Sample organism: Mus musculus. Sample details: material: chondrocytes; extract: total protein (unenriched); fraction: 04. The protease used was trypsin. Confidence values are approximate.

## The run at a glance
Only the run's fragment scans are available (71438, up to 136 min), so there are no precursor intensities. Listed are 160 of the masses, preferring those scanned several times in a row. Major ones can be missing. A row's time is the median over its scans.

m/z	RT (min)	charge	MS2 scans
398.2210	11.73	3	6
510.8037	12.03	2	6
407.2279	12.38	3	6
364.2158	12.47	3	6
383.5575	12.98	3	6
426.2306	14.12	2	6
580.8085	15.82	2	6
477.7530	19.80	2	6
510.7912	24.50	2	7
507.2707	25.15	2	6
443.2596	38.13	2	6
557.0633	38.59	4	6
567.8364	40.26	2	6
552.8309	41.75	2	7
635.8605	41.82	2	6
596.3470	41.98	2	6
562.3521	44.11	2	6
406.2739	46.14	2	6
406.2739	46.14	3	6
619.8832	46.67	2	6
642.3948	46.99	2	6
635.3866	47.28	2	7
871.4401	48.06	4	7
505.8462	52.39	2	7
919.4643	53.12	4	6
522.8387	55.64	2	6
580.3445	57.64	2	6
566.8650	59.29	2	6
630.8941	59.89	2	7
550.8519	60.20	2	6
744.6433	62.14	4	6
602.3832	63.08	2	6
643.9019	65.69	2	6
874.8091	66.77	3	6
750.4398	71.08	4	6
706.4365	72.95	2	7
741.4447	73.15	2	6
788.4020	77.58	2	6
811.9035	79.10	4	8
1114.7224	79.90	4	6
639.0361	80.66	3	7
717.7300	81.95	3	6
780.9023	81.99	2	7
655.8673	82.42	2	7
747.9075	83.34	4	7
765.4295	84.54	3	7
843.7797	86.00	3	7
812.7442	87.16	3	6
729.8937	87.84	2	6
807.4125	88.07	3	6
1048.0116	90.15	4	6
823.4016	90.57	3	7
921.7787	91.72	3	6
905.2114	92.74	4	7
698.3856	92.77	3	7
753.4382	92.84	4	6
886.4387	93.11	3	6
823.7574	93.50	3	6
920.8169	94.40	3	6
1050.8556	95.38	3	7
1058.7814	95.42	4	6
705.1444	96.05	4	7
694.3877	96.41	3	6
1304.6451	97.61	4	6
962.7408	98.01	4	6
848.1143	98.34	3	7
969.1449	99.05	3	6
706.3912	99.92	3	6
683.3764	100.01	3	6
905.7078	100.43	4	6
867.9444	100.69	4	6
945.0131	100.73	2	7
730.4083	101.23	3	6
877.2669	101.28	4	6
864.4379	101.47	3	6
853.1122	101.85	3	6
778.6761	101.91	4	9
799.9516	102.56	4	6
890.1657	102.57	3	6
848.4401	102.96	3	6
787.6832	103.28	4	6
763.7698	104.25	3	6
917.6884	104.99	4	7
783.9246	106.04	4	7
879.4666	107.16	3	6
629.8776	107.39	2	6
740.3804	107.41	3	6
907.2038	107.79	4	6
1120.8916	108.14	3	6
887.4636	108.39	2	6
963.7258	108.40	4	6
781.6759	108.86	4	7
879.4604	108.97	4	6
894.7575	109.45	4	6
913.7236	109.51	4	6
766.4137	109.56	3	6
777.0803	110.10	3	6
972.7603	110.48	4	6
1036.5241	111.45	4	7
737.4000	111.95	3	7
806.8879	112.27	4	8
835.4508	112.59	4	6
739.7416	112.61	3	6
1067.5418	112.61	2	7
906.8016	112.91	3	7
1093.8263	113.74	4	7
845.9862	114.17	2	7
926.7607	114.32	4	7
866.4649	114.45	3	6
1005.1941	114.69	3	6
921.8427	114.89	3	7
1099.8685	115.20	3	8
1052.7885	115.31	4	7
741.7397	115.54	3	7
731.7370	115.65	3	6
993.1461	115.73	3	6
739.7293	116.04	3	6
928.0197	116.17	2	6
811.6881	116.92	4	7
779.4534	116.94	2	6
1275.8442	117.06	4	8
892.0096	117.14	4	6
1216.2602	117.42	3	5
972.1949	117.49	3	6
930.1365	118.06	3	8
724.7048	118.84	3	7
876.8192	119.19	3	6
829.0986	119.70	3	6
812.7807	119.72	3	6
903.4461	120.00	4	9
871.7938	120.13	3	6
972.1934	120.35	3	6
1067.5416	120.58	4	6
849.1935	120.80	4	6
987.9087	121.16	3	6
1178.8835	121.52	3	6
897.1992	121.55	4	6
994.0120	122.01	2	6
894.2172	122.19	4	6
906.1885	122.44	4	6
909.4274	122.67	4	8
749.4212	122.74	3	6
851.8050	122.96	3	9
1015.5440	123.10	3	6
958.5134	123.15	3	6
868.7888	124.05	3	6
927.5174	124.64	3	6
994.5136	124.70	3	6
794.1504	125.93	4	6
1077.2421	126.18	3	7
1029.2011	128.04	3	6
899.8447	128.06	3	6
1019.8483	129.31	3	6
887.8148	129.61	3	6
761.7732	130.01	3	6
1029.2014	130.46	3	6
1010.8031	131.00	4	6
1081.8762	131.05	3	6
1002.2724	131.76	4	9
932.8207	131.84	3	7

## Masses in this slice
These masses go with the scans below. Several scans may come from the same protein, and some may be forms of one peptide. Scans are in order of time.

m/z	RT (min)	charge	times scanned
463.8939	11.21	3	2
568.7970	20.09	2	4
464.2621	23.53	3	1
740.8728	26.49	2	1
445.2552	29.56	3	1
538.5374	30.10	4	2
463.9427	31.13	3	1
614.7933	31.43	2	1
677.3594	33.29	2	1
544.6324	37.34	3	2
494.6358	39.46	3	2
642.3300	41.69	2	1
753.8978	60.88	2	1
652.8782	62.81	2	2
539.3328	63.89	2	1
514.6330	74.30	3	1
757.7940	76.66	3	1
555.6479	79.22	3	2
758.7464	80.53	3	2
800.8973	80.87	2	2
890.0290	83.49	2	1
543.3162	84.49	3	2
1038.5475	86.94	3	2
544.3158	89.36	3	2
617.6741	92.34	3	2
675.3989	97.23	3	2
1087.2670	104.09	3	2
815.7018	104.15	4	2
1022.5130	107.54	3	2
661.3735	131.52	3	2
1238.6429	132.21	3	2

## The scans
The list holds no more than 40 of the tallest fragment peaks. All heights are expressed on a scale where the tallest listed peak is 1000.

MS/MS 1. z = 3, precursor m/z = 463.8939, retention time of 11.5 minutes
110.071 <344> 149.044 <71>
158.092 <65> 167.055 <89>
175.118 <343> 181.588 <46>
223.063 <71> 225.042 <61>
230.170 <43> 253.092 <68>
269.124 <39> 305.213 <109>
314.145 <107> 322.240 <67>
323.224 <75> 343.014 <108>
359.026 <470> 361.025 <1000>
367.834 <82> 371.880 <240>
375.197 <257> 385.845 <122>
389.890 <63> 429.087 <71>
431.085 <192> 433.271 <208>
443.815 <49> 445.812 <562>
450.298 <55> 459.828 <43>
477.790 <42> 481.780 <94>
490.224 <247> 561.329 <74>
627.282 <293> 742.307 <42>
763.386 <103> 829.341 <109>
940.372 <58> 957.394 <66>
Peak labels: 110.071 = imm(H), 175.118 = y1, 627.282 = y5, 375.197 = y3, 490.224 = y4, 433.271 = b1, 305.213 = whole tag, 829.341 = y7, 314.145 = y5(2+), 763.386 = b4, 561.329 = b2, 957.394 = y8, 158.092 = y1-NH3, 940.372 = y8-NH3, 742.307 = y6
Assignment: [TMTpro]-QQSDHDAER - 99%
Protein: Plectin (Plec, Q9QXS1)

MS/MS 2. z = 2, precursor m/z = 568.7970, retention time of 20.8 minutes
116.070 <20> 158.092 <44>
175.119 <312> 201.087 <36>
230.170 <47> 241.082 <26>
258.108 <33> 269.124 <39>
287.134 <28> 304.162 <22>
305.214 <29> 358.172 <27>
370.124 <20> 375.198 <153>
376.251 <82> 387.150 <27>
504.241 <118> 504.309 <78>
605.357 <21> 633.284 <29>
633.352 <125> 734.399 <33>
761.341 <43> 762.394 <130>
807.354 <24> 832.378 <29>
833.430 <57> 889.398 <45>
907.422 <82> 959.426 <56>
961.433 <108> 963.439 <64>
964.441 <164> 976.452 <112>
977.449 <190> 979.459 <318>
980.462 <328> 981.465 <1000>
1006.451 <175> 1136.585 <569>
Peak labels: 1136.585 = precursor, 175.119 = y1, 375.198 = y3, 762.394 = b4, 633.352 = b3, 504.241 = y4, 376.251 = b1, 504.309 = b2, 833.430 = b5, 158.092 = y1-NH3, 761.341 = y6, 734.399 = a4, 633.284 = y5, 305.214 = whole tag, 287.134 = y2-NH3, 358.172 = y3-NH3, 387.150 = int. QEE, 304.162 = y2, 605.357 = a3
Assignment: [TMTpro]-AQEEAER - 99%
Protein: Plectin (Plec, Q9QXS1) (or a close relative)

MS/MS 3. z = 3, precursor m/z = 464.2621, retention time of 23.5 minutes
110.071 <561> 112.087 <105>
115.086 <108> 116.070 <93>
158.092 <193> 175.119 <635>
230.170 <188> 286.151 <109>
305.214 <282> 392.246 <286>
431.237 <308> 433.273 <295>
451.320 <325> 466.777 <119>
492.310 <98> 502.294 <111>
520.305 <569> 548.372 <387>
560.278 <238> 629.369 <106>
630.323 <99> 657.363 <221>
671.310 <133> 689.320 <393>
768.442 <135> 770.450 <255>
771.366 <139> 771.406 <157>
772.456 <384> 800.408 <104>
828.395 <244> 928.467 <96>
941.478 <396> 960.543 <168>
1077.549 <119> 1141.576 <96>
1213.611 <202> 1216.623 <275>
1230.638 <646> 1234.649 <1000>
Peak labels: 175.119 = y1, 941.478 = y7-NH3, 689.320 = y5, 431.237 = y3, 433.273 = b1, 305.214 = whole tag, 828.395 = y6-NH3, 560.278 = y4, 158.092 = y1-NH3, 960.543 = b5, 671.310 = y5-H2O, 286.151 = y2-NH3, 112.087 = imm(R-NH3)
Assignment: [TMTpro]-QLREEQQR - 99%
Protein: Plectin (Plec, Q9QXS1)

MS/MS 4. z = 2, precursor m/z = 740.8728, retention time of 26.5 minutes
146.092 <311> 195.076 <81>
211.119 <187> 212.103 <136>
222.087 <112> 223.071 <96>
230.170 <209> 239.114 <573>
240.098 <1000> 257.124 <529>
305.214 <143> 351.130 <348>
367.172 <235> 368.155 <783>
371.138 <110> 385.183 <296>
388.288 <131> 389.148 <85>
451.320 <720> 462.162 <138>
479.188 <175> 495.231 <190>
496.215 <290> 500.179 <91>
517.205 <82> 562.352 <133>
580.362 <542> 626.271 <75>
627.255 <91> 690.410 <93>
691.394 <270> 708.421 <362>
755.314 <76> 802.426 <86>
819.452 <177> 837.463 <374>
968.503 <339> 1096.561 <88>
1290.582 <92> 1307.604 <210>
Peak labels: 240.098 = b2-NH3, 368.155 = b3-NH3, 451.320 = y1, 239.114 = b2-H2O, 580.362 = y2, 257.124 = b2, 837.463 = y4, 708.421 = y3, 968.503 = y5, 385.183 = b3, 496.215 = b4-NH3, 691.394 = y3-NH3, 367.172 = b3-H2O, 495.231 = b4-H2O, 819.452 = y4-H2O, 305.214 = whole tag, 562.352 = y2-H2O, 371.138 = int. QME-H2O, 690.410 = y3-H2O, 627.255 = b5-NH3, 1096.561 = y6, 389.148 = int. QME, 517.205 = int. QQME, 755.314 = b6-H2O, 626.271 = b5-H2O
Assignment: QQQQMEQEK[TMTpro] - 99%
Protein: Plectin (Plec, Q9QXS1)

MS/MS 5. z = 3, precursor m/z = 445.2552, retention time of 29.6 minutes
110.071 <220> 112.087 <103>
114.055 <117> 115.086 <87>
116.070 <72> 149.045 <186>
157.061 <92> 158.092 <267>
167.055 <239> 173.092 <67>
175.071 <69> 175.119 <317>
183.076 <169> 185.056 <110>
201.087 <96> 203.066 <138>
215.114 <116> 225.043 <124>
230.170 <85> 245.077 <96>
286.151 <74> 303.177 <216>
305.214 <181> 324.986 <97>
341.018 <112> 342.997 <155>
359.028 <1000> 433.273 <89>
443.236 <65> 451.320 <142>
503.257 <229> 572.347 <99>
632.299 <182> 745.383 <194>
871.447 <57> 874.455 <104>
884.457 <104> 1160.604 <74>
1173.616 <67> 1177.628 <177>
Peak labels: 175.119 = y1, 158.092 = y1-NH3, 503.257 = y5, 303.177 = y3, 745.383 = y7, 632.299 = y6, 305.214 = whole tag, 215.114 = y2-NH3, 884.457 = y8-NH3, 112.087 = imm(R-NH3), 572.347 = b2-NH3, 433.273 = b1, 286.151 = y3-NH3
Assignment: [TMTpro]-QRLEAEAGR - 99%
Protein: Plectin (Plec, Q9QXS1)

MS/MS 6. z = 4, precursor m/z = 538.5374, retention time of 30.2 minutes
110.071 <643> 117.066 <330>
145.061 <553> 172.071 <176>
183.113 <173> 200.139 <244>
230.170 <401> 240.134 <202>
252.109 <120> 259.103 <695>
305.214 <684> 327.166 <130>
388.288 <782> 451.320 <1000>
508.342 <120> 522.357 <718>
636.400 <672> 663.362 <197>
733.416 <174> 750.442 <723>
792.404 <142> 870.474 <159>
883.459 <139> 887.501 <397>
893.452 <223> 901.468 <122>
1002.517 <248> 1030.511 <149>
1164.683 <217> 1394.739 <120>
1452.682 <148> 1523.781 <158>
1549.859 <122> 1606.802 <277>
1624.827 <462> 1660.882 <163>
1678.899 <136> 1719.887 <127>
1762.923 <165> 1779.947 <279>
Peak labels: 451.320 = y1, 750.442 = y4, 522.357 = y2, 259.103 = b3, 305.214 = whole tag, 636.400 = y3, 110.071 = imm(H), 145.061 = b2, 887.501 = y5, 117.066 = a2, 1779.947 = y10, 663.362 = int. DDK[TMTpro], 172.071 = int. GN, 733.416 = y4-NH3, 1762.923 = y10-NH3, 1660.882 = y9-H2O, 870.474 = y5-NH3, 792.404 = int. EDDK[TMTpro], 1678.899 = y9, 1549.859 = y8, 252.109 = int. HN
Assignment: SGNLTEDDK[TMTpro]HNNAK[TMTpro] - 99%
Protein: Plastin-3 (Pls3, Q99K51)

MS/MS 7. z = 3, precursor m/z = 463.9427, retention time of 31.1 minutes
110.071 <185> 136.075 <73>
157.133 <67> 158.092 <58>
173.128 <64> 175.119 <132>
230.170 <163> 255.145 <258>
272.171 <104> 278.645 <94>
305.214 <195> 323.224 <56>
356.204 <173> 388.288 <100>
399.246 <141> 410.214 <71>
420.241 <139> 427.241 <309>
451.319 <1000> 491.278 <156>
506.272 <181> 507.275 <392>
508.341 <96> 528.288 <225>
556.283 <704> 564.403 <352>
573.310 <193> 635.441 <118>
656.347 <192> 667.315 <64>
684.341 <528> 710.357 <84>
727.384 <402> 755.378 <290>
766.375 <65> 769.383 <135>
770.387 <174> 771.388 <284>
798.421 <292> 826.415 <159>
Peak labels: 451.319 = y1, 556.283 = b5, 684.341 = b6, 727.384 = a7, 564.403 = y2, 427.241 = b4, 798.421 = a8, 755.378 = b7, 528.288 = a5, 305.214 = whole tag, 656.347 = a6, 356.204 = b3, 826.415 = b8, 399.246 = a4, 635.441 = y3, 278.645 = b5(2+), 410.214 = b4-NH3, 667.315 = b6-NH3
Assignment: RAQAEQAALK[TMTpro] - 99%
Protein: Plectin (Plec, Q9QXS1)

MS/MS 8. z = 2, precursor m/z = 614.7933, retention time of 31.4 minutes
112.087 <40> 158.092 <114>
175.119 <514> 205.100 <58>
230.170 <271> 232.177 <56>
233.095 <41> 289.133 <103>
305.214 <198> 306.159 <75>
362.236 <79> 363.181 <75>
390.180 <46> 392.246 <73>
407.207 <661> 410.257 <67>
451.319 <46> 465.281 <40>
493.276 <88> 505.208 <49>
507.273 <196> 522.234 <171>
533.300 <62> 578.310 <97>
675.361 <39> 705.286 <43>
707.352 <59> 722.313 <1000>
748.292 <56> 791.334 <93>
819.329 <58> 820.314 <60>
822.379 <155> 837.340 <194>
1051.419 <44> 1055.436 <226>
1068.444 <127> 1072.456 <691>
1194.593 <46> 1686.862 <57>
Peak labels: 722.313 = y6, 407.207 = y3, 175.119 = y1, 305.214 = whole tag, 507.273 = b2, 837.340 = y7, 522.234 = y4, 822.379 = b5, 158.092 = y1-NH3, 289.133 = y2-NH3, 578.310 = b3, 306.159 = y2, 392.246 = b1, 820.314 = y7-NH3, 707.352 = b4, 819.329 = y7-H2O, 205.100 = int. TM-CO, 505.208 = y4-NH3, 390.180 = y3-NH3, 705.286 = y6-NH3, 233.095 = int. TM, 112.087 = imm(R-NH3)
Assignment: [TMTpro]-SN[Deamidated]AEDTMR - 99%
Protein: Plectin (Plec, Q9QXS1)

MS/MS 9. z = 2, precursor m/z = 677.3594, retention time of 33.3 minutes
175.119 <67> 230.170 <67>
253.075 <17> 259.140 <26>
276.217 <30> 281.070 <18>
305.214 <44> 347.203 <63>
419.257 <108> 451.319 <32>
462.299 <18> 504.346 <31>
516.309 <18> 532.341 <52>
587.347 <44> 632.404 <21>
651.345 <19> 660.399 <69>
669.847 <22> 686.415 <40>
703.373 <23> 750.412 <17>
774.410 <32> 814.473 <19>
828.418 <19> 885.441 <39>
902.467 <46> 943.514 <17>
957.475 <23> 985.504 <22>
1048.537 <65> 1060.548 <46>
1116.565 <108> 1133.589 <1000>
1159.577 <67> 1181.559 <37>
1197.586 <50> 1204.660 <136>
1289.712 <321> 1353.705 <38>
Peak labels: 175.119 = y1, 347.203 = y3, 902.467 = y8, 1060.548 = b7-H2O, 587.347 = b3-CH4SO, 305.214 = whole tag, 686.415 = b4-CH4SO, 885.441 = y8-NH3, 1353.705 = precursor, 774.410 = y7, 259.140 = y2-NH3, 703.373 = y6, 651.345 = b3, 814.473 = b5-CH4SO, 516.309 = b2-CH4SO, 750.412 = b4, 943.514 = b6-CH4SO
Assignment: [TMTpro]-M[Oxidation]QAVQEATR - 90%
Protein: Plectin (Plec, Q9QXS1)

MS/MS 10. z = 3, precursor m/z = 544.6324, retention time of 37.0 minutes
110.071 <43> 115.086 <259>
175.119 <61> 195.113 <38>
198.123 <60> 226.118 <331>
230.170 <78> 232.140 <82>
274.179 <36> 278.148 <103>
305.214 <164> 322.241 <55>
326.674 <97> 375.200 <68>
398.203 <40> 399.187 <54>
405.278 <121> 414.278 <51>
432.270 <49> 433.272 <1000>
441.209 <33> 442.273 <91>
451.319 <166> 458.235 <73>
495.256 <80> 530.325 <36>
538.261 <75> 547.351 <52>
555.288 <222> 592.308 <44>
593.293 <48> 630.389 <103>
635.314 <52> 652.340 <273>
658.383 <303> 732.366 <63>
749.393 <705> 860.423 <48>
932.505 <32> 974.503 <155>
Peak labels: 433.272 = b1, 749.393 = y7, 226.118 = int. PQ, 658.383 = b3, 652.340 = y6, 555.288 = y5, 305.214 = whole tag, 974.503 = y9, 405.278 = a1, 278.148 = y5(2+), 630.389 = a3, 326.674 = y6(2+), 232.140 = y2, 538.261 = y5-NH3, 458.235 = y4, 375.200 = y7(2+), 732.366 = y7-NH3, 175.119 = y1, 198.123 = int. PQ-CO, 635.314 = y6-NH3, 860.423 = y8-NH3, 195.113 = int. PP, 530.325 = b2, 441.209 = y4-NH3
Assignment: [TMTpro]-QPQPQPPPPEGR - 99%
Protein: Methionine--tRNA ligase, cytoplasmic (Mars1, Q68FL6)

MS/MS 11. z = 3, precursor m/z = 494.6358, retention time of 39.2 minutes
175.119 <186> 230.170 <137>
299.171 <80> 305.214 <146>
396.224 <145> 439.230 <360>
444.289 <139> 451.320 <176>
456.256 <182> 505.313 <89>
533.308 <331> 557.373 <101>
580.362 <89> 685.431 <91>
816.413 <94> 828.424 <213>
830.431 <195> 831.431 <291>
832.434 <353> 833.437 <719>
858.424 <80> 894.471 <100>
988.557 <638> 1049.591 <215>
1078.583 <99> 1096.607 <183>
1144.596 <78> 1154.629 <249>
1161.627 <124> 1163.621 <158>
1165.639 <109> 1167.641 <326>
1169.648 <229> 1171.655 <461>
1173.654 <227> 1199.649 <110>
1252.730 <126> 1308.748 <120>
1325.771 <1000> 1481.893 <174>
Peak labels: 451.320 = y1, 1481.893 = precursor, 305.214 = whole tag, 557.373 = b2-NH3, 685.431 = b3-NH3, 580.362 = y2
Assignment: [TMTpro]-RLQAEEK[TMTpro] - 85%
Protein: Plectin (Plec, Q9QXS1)

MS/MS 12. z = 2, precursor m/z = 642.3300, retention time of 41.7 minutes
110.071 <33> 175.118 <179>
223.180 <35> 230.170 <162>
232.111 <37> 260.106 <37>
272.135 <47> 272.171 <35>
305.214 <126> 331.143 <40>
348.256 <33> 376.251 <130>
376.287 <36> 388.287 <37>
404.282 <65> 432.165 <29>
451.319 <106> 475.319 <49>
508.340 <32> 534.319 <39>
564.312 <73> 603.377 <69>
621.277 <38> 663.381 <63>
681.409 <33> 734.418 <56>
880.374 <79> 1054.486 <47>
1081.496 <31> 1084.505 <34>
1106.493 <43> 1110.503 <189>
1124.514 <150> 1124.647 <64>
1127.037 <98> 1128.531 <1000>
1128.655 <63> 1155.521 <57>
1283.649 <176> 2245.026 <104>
Peak labels: 175.118 = y1, 1283.649 = precursor, 305.214 = whole tag, 880.374 = y7, 564.312 = b2, 404.282 = b1, 663.381 = b3, 734.418 = b4, 272.135 = y2-NH3, 621.277 = y5, 376.287 = a1, 432.165 = y3-NH3
Assignment: [TMTpro]-VC[Carbamidomethyl]VATC[Carbamidomethyl]NR - 99%
Protein: Bifunctional UDP-N-acetylglucosamine 2-epimerase/N-acetylmannosamine kinase (Gne, Q91WG8)

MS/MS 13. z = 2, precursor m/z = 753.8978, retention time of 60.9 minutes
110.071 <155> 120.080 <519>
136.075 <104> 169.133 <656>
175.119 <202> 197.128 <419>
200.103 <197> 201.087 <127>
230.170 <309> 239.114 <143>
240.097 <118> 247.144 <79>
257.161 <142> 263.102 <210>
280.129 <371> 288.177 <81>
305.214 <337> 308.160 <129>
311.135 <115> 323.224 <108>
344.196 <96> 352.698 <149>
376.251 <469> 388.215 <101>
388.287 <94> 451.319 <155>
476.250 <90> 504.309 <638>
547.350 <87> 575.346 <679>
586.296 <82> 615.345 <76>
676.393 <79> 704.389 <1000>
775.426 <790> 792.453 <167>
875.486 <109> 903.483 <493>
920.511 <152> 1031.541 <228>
Peak labels: 704.389 = b4, 775.426 = b5, 575.346 = b3, 169.133 = int. PV-CO, 504.309 = b2, 120.080 = imm(F), 903.483 = b6, 376.251 = b1, 197.128 = int. PV, 280.129 = y2, 305.214 = whole tag, 1031.541 = b7, 263.102 = y2-NH3, 200.103 = int. QA, 201.087 = int. AE, 875.486 = a6, 344.196 = int. PVF, 476.250 = y4, 547.350 = a3, 247.144 = int. VF, 676.393 = a4
Assignment: [TMTpro]-AQAEAQQPVFN - 99%
Protein: Plectin (Plec, Q9QXS1)

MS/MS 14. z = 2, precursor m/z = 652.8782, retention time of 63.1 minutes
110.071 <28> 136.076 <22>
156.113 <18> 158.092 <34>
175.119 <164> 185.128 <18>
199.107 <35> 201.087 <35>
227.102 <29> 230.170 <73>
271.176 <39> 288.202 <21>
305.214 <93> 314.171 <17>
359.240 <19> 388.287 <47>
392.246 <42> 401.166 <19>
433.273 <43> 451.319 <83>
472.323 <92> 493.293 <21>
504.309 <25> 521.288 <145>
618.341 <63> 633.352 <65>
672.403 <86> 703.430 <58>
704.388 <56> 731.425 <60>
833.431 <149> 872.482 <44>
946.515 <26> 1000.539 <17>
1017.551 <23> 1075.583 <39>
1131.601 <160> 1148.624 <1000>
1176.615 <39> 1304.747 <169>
Peak labels: 1304.747 = precursor, 175.119 = y1, 833.431 = b5, 305.214 = whole tag, 472.323 = y4, 672.403 = y6, 633.352 = b3, 704.388 = b4, 872.482 = y8, 433.273 = b1, 271.176 = y2-NH3, 158.092 = y1-NH3, 946.515 = b6, 504.309 = b2, 1017.551 = b7, 288.202 = y2, 401.166 = int. AEAE, 359.240 = y3, 314.171 = int. AEL
Assignment: [TMTpro]-QAEAELALR - 99%
Protein: Plectin (Plec, Q9QXS1)

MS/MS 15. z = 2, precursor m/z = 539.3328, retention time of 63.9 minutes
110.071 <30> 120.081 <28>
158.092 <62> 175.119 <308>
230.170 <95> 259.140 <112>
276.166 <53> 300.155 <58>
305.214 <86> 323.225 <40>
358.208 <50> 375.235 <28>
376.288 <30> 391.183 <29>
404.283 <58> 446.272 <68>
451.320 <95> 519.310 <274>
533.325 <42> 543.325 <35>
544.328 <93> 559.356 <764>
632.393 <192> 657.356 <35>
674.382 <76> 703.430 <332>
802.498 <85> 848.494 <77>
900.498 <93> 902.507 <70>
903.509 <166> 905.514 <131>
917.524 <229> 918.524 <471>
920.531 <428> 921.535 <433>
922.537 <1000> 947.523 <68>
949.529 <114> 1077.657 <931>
Peak labels: 1077.657 = precursor, 559.356 = y5, 703.430 = b4, 175.119 = y1, 519.310 = b2, 632.393 = b3, 259.140 = y2-NH3, 305.214 = whole tag, 802.498 = b5, 674.382 = y6, 446.272 = y4, 158.092 = y1-NH3, 300.155 = int. DLA, 404.283 = b1, 276.166 = y2, 358.208 = y3-NH3, 657.356 = y6-NH3, 376.288 = a1, 375.235 = y3
Assignment: [TMTpro]-VDLAVTR - 99%
Protein: RNA-binding protein 28 (Rbm28, Q8CGC6)

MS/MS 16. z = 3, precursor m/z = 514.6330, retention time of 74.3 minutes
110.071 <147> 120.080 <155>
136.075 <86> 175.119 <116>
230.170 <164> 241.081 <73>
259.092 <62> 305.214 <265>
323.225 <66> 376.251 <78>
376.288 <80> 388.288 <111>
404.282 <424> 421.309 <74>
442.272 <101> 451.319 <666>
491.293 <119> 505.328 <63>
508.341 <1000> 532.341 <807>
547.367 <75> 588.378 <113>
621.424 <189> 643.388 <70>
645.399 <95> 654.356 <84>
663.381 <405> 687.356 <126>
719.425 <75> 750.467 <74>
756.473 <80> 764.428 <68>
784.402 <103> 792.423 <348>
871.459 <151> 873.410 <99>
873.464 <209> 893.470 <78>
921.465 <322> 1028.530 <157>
Peak labels: 508.341 = y2, 532.341 = b2, 451.319 = y1, 404.282 = b1, 663.381 = b3, 792.423 = b4, 921.465 = b5, 305.214 = whole tag, 621.424 = y3, 376.288 = a1, 893.470 = a5, 750.467 = y4, 241.081 = int. EE-H2O, 764.428 = a4, 259.092 = int. EE
Assignment: [TMTpro]-VQMEELGK[TMTpro] - 99%
Protein: Plectin (Plec, Q9QXS1)

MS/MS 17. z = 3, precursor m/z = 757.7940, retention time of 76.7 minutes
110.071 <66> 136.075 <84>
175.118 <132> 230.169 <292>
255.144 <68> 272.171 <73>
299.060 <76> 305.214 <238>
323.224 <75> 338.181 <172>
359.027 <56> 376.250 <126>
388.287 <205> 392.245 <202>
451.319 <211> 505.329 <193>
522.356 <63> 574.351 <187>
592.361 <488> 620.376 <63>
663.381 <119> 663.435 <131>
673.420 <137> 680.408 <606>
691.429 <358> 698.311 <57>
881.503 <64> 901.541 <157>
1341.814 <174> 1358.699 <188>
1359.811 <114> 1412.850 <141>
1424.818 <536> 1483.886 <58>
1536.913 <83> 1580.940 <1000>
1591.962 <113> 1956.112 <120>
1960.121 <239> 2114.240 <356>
Peak labels: 1580.940 = y13, 680.408 = y6, 592.361 = b3, 691.429 = b4, 305.214 = whole tag, 392.245 = b1, 505.329 = b2, 574.351 = b3-H2O, 1341.814 = y10, 1412.850 = y11, 673.420 = b4-H2O, 175.118 = y1, 663.435 = a4, 663.381 = y6-NH3, 1591.962 = b11, 272.171 = y2, 255.144 = y2-NH3, 1483.886 = y12
Assignment: [TMTpro]-SLSVPAAGTAK[TMTpro]PPTLPR - 99%
Protein: Isoform E of Tuberin (Tsc2, Q61037-6) (or a close relative)

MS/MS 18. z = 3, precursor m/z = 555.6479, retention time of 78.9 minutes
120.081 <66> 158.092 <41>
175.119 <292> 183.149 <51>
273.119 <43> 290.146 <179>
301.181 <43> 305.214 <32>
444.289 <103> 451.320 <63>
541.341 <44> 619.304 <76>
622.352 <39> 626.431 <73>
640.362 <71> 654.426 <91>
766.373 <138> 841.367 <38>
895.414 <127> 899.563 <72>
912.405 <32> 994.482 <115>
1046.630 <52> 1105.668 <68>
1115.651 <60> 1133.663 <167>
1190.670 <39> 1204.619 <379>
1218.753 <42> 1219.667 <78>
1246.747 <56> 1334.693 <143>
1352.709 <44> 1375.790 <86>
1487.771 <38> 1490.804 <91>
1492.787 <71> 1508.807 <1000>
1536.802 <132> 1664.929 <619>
Peak labels: 1664.929 = precursor, 1204.619 = y10, 175.119 = y1, 290.146 = y2, 1133.663 = b7, 766.373 = y6, 895.414 = y7, 994.482 = y8, 1490.804 = b10, 654.426 = b3-NH3, 1375.790 = b9, 619.304 = y5, 899.563 = b5, 1105.668 = a7, 120.081 = imm(F), 1115.651 = b7-H2O, 1246.747 = b8, 1046.630 = b6, 541.341 = b2-NH3, 273.119 = y2-NH3, 1218.753 = a8, 158.092 = y1-NH3, 305.214 = whole tag
Assignment: [TMTpro]-RPIVEFSLEDR - 99%
Protein: RNA-binding protein 28 (Rbm28, Q8CGC6)

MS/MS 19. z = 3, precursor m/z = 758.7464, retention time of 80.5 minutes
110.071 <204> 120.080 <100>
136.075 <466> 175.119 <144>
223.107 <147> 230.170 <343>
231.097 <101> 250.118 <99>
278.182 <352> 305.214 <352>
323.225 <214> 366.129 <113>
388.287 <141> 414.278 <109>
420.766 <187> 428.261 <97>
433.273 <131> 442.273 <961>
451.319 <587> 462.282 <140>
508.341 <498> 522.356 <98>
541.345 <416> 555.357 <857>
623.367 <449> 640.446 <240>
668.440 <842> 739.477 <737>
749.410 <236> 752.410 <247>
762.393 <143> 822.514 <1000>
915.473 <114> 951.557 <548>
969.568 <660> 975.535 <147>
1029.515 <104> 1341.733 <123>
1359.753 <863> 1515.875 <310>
Peak labels: 822.514 = b5-H2O, 442.273 = b1, 1359.753 = b9, 555.357 = b2, 668.440 = b3, 739.477 = b4, 969.568 = b6, 451.319 = y1, 951.557 = b6-H2O, 508.341 = y2, 136.075 = imm(Y), 623.367 = y3, 278.182 = b2(2+), 305.214 = whole tag, 752.410 = y4, 640.446 = a3, 110.071 = imm(H), 420.766 = b5(2+), 915.473 = y5, 414.278 = a1, 1029.515 = y6, 231.097 = int. TE
Assignment: [TMTpro]-HIIATEYLNYEDGK[TMTpro] - 99%
Protein: Methionine--tRNA ligase, cytoplasmic (Mars1, Q68FL6)

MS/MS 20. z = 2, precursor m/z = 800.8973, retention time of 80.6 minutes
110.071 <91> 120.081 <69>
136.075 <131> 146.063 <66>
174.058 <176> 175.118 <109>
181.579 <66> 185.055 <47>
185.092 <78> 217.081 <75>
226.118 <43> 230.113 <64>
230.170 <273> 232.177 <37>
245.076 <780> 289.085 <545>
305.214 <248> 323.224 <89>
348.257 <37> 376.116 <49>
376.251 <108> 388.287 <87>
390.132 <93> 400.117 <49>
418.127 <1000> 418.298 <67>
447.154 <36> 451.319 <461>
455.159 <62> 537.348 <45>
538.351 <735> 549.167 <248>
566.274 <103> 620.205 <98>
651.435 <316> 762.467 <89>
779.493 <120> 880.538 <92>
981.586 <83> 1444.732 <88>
Peak labels: 418.127 = b3, 245.076 = int. DE, 538.351 = y2, 289.085 = b2, 451.319 = y1, 651.435 = y3, 549.167 = b4, 305.214 = whole tag, 174.058 = b1, 779.493 = y4, 620.205 = b5, 390.132 = a3, 880.538 = y5, 762.467 = y4-NH3, 981.586 = y6, 217.081 = int. DE-CO, 146.063 = a1, 230.113 = int. TQ, 400.117 = b3-H2O, 376.116 = int. DEM, 447.154 = int. DEMA
Assignment: [Acetyl]-MDEMATTQISK[TMTpro] - 99%
Protein: Plastin-3 (Pls3, Q99K51)

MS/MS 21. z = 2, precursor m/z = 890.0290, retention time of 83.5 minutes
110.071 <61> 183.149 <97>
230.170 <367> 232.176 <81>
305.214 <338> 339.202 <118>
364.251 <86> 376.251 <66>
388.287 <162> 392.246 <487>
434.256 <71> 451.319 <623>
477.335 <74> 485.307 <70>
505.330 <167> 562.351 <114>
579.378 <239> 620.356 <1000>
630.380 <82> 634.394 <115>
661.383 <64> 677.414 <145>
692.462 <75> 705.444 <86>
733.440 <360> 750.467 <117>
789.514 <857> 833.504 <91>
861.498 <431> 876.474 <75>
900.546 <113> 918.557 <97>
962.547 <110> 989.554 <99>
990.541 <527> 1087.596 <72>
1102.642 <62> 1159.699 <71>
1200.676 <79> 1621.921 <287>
Peak labels: 620.356 = b3, 789.514 = y4, 451.319 = y1, 990.541 = b6, 392.246 = b1, 861.498 = b5, 733.440 = b4, 305.214 = whole tag, 579.378 = y2, 505.330 = b2, 339.202 = int. PLQ, 562.351 = y2-NH3, 900.546 = y5-H2O, 962.547 = a6, 918.557 = y5, 833.504 = a5, 364.251 = a1, 705.444 = a4, 1200.676 = b8, 692.462 = y3, 477.335 = a2, 1087.596 = b7, 1159.699 = y7
Assignment: [TMTpro]-SIDLQEPLQK[TMTpro] - 99%
Protein: Bifunctional UDP-N-acetylglucosamine 2-epimerase/N-acetylmannosamine kinase (Gne, Q91WG8)

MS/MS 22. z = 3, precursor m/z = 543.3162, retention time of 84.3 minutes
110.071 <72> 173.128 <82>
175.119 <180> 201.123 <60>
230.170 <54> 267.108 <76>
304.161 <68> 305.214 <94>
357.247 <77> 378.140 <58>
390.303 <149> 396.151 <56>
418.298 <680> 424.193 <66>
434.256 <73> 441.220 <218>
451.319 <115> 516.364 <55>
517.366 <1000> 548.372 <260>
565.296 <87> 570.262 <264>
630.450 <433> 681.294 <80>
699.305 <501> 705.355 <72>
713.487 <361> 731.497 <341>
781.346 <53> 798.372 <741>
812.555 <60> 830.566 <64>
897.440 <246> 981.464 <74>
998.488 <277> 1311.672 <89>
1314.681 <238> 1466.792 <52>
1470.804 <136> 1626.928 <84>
Peak labels: 517.366 = b2, 798.372 = y6, 418.298 = b1, 699.305 = y5, 630.450 = b3, 713.487 = b4-H2O, 731.497 = b4, 998.488 = y8, 570.262 = y4, 897.440 = y7, 441.220 = y3, 175.119 = y1, 390.303 = a1, 305.214 = whole tag, 173.128 = int. TV-CO, 681.294 = y5-H2O, 267.108 = int. EH, 981.464 = y8-NH3, 110.071 = imm(H), 304.161 = y2, 424.193 = y3-NH3, 830.566 = b5, 201.123 = int. TV, 812.555 = b5-H2O, 378.140 = int. EEH-H2O, 396.151 = int. EEH, 781.346 = y6-NH3
Assignment: [TMTpro]-IVITVVEEHER - 99%
Protein: Plectin (Plec, Q9QXS1)

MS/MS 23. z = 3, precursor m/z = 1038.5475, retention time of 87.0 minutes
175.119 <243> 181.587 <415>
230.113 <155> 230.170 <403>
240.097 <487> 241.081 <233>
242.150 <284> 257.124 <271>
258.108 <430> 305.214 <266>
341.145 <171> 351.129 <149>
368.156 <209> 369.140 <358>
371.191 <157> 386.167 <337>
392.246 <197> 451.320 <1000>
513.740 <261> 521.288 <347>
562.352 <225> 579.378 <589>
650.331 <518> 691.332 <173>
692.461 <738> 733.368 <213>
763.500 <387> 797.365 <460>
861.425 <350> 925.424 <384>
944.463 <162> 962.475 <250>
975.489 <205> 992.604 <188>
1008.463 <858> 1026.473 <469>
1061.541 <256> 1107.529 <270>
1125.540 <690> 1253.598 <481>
Peak labels: 451.320 = y1, 1008.463 = b6-H2O, 692.461 = y3, 1125.540 = b7, 579.378 = y2, 650.331 = b3, 240.097 = int. QE-H2O, 1253.598 = b8, 1026.473 = b6, 797.365 = b4, 258.108 = int. QE, 763.500 = y4, 925.424 = b5, 861.425 = b5-CH4SO, 521.288 = b2, 386.167 = int. QQE, 242.150 = int. QI, 257.124 = int. QQ, 1107.529 = b7-H2O, 305.214 = whole tag, 1061.541 = b7-CH4SO, 962.475 = b6-CH4SO, 562.352 = y2-NH3, 733.368 = b4-CH4SO, 368.156 = int. QQE-H2O, 392.246 = b1, 992.604 = y6, 371.191 = int. EQI, 230.113 = int. QT
Assignment: [TMTpro]-SEEM[Oxidation]QTVQQEQILQETQALQK[TMTpro] - 99%
Protein: Plectin (Plec, Q9QXS1)

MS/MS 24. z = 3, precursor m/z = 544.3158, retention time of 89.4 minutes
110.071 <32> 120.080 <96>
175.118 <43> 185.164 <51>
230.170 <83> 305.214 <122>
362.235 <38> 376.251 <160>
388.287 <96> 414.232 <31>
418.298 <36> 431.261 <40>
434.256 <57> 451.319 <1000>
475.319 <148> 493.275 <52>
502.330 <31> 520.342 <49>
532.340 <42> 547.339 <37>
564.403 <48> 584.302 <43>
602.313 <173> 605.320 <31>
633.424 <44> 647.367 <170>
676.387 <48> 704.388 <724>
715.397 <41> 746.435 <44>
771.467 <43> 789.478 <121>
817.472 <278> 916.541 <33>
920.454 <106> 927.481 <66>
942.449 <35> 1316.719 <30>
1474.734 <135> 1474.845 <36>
Peak labels: 451.319 = y1, 704.388 = b5, 817.472 = b6, 602.313 = y2, 647.367 = b4, 376.251 = b1, 475.319 = b2, 305.214 = whole tag, 789.478 = a6, 584.302 = y2-H2O, 532.340 = b3, 715.397 = y3, 916.541 = b7
Assignment: [TMTpro]-AVGDGIVLC[Trioxidation]K[TMTpro] - 90%
Protein: Plastin-3 (Pls3, Q99K51) (or a close relative)

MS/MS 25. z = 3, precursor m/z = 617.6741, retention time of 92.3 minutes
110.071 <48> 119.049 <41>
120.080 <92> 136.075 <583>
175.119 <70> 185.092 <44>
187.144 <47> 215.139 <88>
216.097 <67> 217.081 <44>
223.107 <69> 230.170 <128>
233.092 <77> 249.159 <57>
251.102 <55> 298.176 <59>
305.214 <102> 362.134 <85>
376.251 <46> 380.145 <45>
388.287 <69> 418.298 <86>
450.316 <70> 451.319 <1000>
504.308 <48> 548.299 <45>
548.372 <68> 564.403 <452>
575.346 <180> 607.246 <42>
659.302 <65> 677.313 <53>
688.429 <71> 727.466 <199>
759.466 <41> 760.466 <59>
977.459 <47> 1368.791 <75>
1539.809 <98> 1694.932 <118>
Peak labels: 451.319 = y1, 136.075 = imm(Y), 564.403 = y2, 727.466 = y3, 305.214 = whole tag, 215.139 = int. LT, 362.134 = b3-H2O, 233.092 = b2-H2O, 223.107 = a2, 216.097 = int. SQ, 251.102 = b2, 677.313 = b6-H2O, 187.144 = int. LT-CO, 380.145 = b3, 217.081 = int. SE
Assignment: YSELTTLTSQYIK[TMTpro] - 90%
Protein: Plectin (Plec, Q9QXS1)

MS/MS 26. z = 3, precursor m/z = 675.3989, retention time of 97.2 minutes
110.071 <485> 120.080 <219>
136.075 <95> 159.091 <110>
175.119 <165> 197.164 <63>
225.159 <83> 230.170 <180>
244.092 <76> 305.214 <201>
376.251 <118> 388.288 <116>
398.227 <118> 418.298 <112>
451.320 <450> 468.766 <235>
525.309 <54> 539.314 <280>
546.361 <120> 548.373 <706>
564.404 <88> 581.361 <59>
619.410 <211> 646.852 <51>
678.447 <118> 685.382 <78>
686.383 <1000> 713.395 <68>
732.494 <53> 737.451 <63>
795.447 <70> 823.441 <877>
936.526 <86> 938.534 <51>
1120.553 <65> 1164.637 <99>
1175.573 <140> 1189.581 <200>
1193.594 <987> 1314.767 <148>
Peak labels: 686.383 = b3, 823.441 = b4, 548.373 = y2, 110.071 = imm(H), 451.320 = y1, 539.314 = b2, 468.766 = b5(2+), 120.080 = imm(F), 619.410 = y3, 305.214 = whole tag, 376.251 = b1, 1164.637 = b7, 136.075 = imm(Y), 936.526 = b5, 244.092 = int. N[Deamidated]Q, 795.447 = a4, 525.309 = b6(2+), 732.494 = y4, 646.852 = b8(2+)
Assignment: [TMTpro]-AYFHLLN[Deamidated]QIAPK[TMTpro] - 98%
Protein: Plastin-3 (Pls3, Q99K51) (or a close relative)

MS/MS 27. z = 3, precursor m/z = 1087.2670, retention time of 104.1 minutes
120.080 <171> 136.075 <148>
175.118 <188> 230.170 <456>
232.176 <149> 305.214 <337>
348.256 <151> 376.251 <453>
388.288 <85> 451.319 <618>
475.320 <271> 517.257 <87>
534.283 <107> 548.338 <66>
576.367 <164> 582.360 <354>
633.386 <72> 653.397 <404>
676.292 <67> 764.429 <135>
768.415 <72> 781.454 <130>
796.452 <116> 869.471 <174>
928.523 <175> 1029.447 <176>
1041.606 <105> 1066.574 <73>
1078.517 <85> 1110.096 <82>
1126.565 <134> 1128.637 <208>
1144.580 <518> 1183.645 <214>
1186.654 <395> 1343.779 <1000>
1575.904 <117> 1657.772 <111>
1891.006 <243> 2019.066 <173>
Peak labels: 1343.779 = b7, 451.319 = y1, 376.251 = b1, 653.397 = y3, 582.360 = y2, 305.214 = whole tag, 475.320 = b2, 1891.006 = b12, 1128.637 = y7, 928.523 = y5, 2019.066 = b13, 120.080 = imm(F), 576.367 = b3, 348.256 = a1, 136.075 = imm(Y), 764.429 = y4-NH3, 781.454 = y4, 796.452 = b5, 1041.606 = y6, 1110.096 = b15(2+), 1066.574 = b14(2+), 768.415 = int. GYK[TMTpro]D, 633.386 = b4, 676.292 = int. PYTGEQ, 548.338 = int. K[TMTpro]D
Assignment: [TMTpro]-AVTGYK[TMTpro]DPYTGEQISLFQAMK[TMTpro] - 99%
Protein: Plectin (Plec, Q9QXS1)

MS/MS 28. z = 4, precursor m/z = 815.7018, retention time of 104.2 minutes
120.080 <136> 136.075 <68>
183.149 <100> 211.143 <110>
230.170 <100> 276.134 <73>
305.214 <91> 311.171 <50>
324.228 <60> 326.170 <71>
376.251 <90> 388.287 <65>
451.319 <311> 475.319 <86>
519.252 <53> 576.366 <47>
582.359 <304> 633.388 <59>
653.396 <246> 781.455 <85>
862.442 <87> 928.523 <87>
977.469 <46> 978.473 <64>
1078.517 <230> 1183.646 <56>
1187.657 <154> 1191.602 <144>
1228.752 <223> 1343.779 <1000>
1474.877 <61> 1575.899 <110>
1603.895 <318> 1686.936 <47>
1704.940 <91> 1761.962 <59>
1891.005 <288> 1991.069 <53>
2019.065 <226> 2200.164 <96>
The same neutral mass as scan 27, at another charge and at about the same time. Recurring here: scan 27's b7, b12, b13, y1, y2, y3, y4 and y5.
Peak labels: 1343.779 = b7, 1603.895 = b9, 451.319 = y1, 582.359 = y2, 1891.005 = b12, 653.396 = y3, 2019.065 = b13, 1228.752 = b6, 120.080 = imm(F), 1575.899 = a9, 1704.940 = b10, 305.214 = whole tag, 376.251 = b1, 928.523 = y5, 475.319 = b2, 781.455 = y4, 276.134 = int. FQ, 136.075 = imm(Y), 1761.962 = b11, 633.388 = b4, 1991.069 = a13, 576.366 = b3, 1686.936 = b10-H2O
Assignment: [TMTpro]-AVTGYK[TMTpro]DPYTGEQISLFQAMK[TMTpro] - 99%
Protein: Plectin (Plec, Q9QXS1)

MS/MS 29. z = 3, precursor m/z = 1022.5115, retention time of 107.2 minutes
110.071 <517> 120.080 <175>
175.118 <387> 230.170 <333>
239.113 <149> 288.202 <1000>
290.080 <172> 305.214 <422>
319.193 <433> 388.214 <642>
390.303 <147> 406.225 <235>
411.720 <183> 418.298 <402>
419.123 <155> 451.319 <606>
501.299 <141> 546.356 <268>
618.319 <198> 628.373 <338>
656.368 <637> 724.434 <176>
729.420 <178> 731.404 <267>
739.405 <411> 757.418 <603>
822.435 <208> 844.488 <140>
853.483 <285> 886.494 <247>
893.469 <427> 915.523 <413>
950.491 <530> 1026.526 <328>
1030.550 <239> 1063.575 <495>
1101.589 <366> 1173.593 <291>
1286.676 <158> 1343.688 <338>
Peak labels: 288.202 = y2, 950.491 = b6, 1063.575 = b7, 893.469 = b5, 305.214 = whole tag, 915.523 = y8, 418.298 = b1, 175.118 = y1, 1101.589 = y10, 1343.688 = y12, 546.356 = b2, 731.404 = y6, 886.494 = b6-CH4SO, 1030.550 = y9, 822.435 = b4, 618.319 = y5, 290.080 = int. C[Carbamidomethyl]E, 419.123 = int. C[Carbamidomethyl]EE, 390.303 = a1, 844.488 = y7
Assignment: [TMTpro]-LQM[Oxidation]EAGLC[Carbamidomethyl]EEQLNQADALLQSDIR - 99%
Protein: Plectin (Plec, Q9QXS1)

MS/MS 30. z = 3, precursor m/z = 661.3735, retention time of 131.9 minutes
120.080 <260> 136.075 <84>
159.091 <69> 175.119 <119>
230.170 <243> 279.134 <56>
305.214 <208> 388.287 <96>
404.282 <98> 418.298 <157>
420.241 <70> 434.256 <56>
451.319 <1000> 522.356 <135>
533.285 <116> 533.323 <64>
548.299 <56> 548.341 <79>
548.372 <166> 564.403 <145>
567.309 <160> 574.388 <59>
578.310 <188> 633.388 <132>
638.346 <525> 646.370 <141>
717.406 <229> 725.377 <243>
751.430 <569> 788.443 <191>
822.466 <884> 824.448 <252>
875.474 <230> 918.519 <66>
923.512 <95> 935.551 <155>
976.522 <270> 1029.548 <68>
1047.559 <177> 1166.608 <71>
Peak labels: 822.466 = b5, 751.430 = b4, 638.346 = b3, 976.522 = y9, 120.080 = imm(F), 875.474 = y8, 717.406 = y6, 305.214 = whole tag, 788.443 = y7, 1047.559 = y10, 567.309 = b2, 935.551 = b6, 646.370 = y5, 175.119 = y1, 533.285 = y4, 1029.548 = y10-H2O
Assignment: [TMTpro]-FDALALATSAALMNIR - 99%
Protein: Bifunctional UDP-N-acetylglucosamine 2-epimerase/N-acetylmannosamine kinase (Gne, Q91WG8)

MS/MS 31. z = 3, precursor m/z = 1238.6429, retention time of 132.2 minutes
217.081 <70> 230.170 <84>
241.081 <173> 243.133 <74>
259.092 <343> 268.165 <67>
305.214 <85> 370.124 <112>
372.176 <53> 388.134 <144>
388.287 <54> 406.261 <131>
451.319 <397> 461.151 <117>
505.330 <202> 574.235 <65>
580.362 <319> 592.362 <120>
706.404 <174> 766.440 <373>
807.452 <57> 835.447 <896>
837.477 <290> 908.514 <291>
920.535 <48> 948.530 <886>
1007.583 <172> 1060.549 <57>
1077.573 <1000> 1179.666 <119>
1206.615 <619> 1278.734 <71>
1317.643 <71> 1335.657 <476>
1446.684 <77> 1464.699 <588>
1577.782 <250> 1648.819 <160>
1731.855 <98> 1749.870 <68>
Peak labels: 1077.573 = b7, 835.447 = b5, 948.530 = b6, 1206.615 = b8, 1464.699 = b10, 1335.657 = b9, 451.319 = y1, 766.440 = y3, 259.092 = int. EE, 580.362 = y2, 908.514 = y5, 837.477 = y4, 1577.782 = b11, 505.330 = b2, 706.404 = b4, 241.081 = int. EE-H2O, 1007.583 = y6, 1648.819 = b12, 388.134 = int. EEE, 406.261 = b1, 592.362 = b3, 1179.666 = y8, 461.151 = int. SEED, 370.124 = int. EEE-H2O, 1731.855 = b13-H2O, 305.214 = whole tag, 1446.684 = b10-H2O, 243.133 = int. EL, 1317.643 = b9-H2O, 1278.734 = y9, 217.081 = int. SE, 1749.870 = b13, 807.452 = a5, 1060.549 = b7-NH3, 372.176 = int. ELE, 920.535 = a6
Assignment: [TMTpro]-TVSNELEEEELATLSEEDIVTAVAAWEK[TMTpro] - 99%
Protein: Methionine--tRNA ligase, cytoplasmic (Mars1, Q68FL6)

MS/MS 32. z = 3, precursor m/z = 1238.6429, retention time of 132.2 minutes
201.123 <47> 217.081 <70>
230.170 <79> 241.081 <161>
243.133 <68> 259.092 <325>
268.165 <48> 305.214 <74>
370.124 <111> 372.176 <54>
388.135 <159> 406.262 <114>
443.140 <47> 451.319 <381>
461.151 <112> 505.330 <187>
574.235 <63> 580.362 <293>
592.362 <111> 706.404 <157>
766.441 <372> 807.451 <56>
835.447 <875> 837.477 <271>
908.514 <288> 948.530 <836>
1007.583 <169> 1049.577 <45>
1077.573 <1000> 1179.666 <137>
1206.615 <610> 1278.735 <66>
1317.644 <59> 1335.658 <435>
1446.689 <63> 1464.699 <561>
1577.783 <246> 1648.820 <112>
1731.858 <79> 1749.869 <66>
Same precursor as scan 31 and at about the same time. The peaks in common include that scan's y1, y2, y3, y4, y5, y6, y8 and y9.
Peak labels: 1077.573 = b7, 835.447 = b5, 948.530 = b6, 1206.615 = b8, 1464.699 = b10, 1335.658 = b9, 451.319 = y1, 766.441 = y3, 259.092 = int. EE, 580.362 = y2, 908.514 = y5, 837.477 = y4, 1577.783 = b11, 505.330 = b2, 1007.583 = y6, 241.081 = int. EE-H2O, 388.135 = int. EEE, 706.404 = b4, 1179.666 = y8, 406.262 = b1, 461.151 = int. SEED, 1648.820 = b12, 592.362 = b3, 370.124 = int. EEE-H2O, 1731.858 = b13-H2O, 305.214 = whole tag, 217.081 = int. SE, 243.133 = int. EL, 1278.735 = y9, 1749.869 = b13, 1446.689 = b10-H2O, 1317.644 = b9-H2O, 807.451 = a5, 372.176 = int. ELE, 201.123 = int. LS, 1049.577 = a7
Assignment: [TMTpro]-TVSNELEEEELATLSEEDIVTAVAAWEK[TMTpro] - 99%
Protein: Methionine--tRNA ligase, cytoplasmic (Mars1, Q68FL6)

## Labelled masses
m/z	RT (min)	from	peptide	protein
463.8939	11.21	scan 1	[TMTpro]-QQSDHDAER	Plec
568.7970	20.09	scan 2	[TMTpro]-AQEEAER	Plec (or a close relative)
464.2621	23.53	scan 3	[TMTpro]-QLREEQQR	Plec
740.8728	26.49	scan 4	QQQQMEQEK[TMTpro]	Plec
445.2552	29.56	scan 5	[TMTpro]-QRLEAEAGR	Plec
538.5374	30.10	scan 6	SGNLTEDDK[TMTpro]HNNAK[TMTpro]	Pls3
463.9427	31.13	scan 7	RAQAEQAALK[TMTpro]	Plec
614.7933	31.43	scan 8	[TMTpro]-SN[Deamidated]AEDTMR	Plec
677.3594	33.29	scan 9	[TMTpro]-M[Oxidation]QAVQEATR	Plec
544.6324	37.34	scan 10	[TMTpro]-QPQPQPPPPEGR	Mars1
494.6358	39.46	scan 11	[TMTpro]-RLQAEEK[TMTpro]	Plec
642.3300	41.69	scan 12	[TMTpro]-VC[Carbamidomethyl]VATC[Carbamidomethyl]NR	Gne
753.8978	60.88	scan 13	[TMTpro]-AQAEAQQPVFN	Plec
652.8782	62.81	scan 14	[TMTpro]-QAEAELALR	Plec
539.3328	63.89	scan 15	[TMTpro]-VDLAVTR	Rbm28
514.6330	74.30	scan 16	[TMTpro]-VQMEELGK[TMTpro]	Plec
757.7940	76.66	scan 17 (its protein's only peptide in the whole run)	[TMTpro]-SLSVPAAGTAK[TMTpro]PPTLPR	Tsc2 (or a close relative) (rests on one peptide)
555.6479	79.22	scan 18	[TMTpro]-RPIVEFSLEDR	Rbm28
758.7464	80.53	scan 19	[TMTpro]-HIIATEYLNYEDGK[TMTpro]	Mars1
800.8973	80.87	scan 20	[Acetyl]-MDEMATTQISK[TMTpro]	Pls3
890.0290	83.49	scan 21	[TMTpro]-SIDLQEPLQK[TMTpro]	Gne
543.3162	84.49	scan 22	[TMTpro]-IVITVVEEHER	Plec
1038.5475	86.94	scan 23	[TMTpro]-SEEM[Oxidation]QTVQQEQILQETQALQK[TMTpro]	Plec
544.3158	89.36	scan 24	[TMTpro]-AVGDGIVLC[Trioxidation]K[TMTpro]	Pls3 (or a close relative)
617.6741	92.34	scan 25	YSELTTLTSQYIK[TMTpro]	Plec
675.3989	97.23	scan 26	[TMTpro]-AYFHLLN[Deamidated]QIAPK[TMTpro]	Pls3 (or a close relative)
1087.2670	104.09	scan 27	[TMTpro]-AVTGYK[TMTpro]DPYTGEQISLFQAMK[TMTpro]	Plec
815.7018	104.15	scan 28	[TMTpro]-AVTGYK[TMTpro]DPYTGEQISLFQAMK[TMTpro]	Plec
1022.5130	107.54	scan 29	[TMTpro]-LQM[Oxidation]EAGLC[Carbamidomethyl]EEQLNQADALLQSDIR	Plec
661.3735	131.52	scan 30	[TMTpro]-FDALALATSAALMNIR	Gne
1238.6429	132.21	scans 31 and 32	[TMTpro]-TVSNELEEEELATLSEEDIVTAVAAWEK[TMTpro]	Mars1

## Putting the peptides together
- Scans 1, 2, 3, 4, 5, 7, 8, 9, 11, 13, 14, 16, 22, 23, 25, 27, 28 and 29: 17 peptides of Plectin (Plec, Q9QXS1). These scans cover residues 549-572, 1282-1292, 1468-1480, 1637-1643, 1657-1665, 1932-1940, 2098-2105, 2191-2197, 2294-2303, 2380-2387, 2461-2469, 2584-2592, 2618-2638, 2674-2690, 2917-2937 and 3102-3112 of its 4691 residues. 1 of the peptides could also come from a close relative.
- Scans 6, 20, 24 and 26: 4 peptides of Plastin-3 (Pls3, Q99K51). These scans cover residues 1-11, 159-168, 301-312 and 574-587 of its 630 residues. 2 of the peptides could also come from a close relative.
- Scans 10, 19, 31 and 32: 3 peptides of Methionine--tRNA ligase, cytoplasmic (Mars1, Q68FL6). These scans cover residues 205-244 and 582-595 of its 902 residues.
- Scans 12, 21 and 30: 3 peptides of Bifunctional UDP-N-acetylglucosamine 2-epimerase/N-acetylmannosamine kinase (Gne, Q91WG8). These scans cover residues 12-19, 114-129 and 376-385 of its 722 residues.
- Scans 15 and 18: 2 peptides of RNA-binding protein 28 (Rbm28, Q8CGC6). These scans cover residues 404-410 and 562-572 of its 750 residues.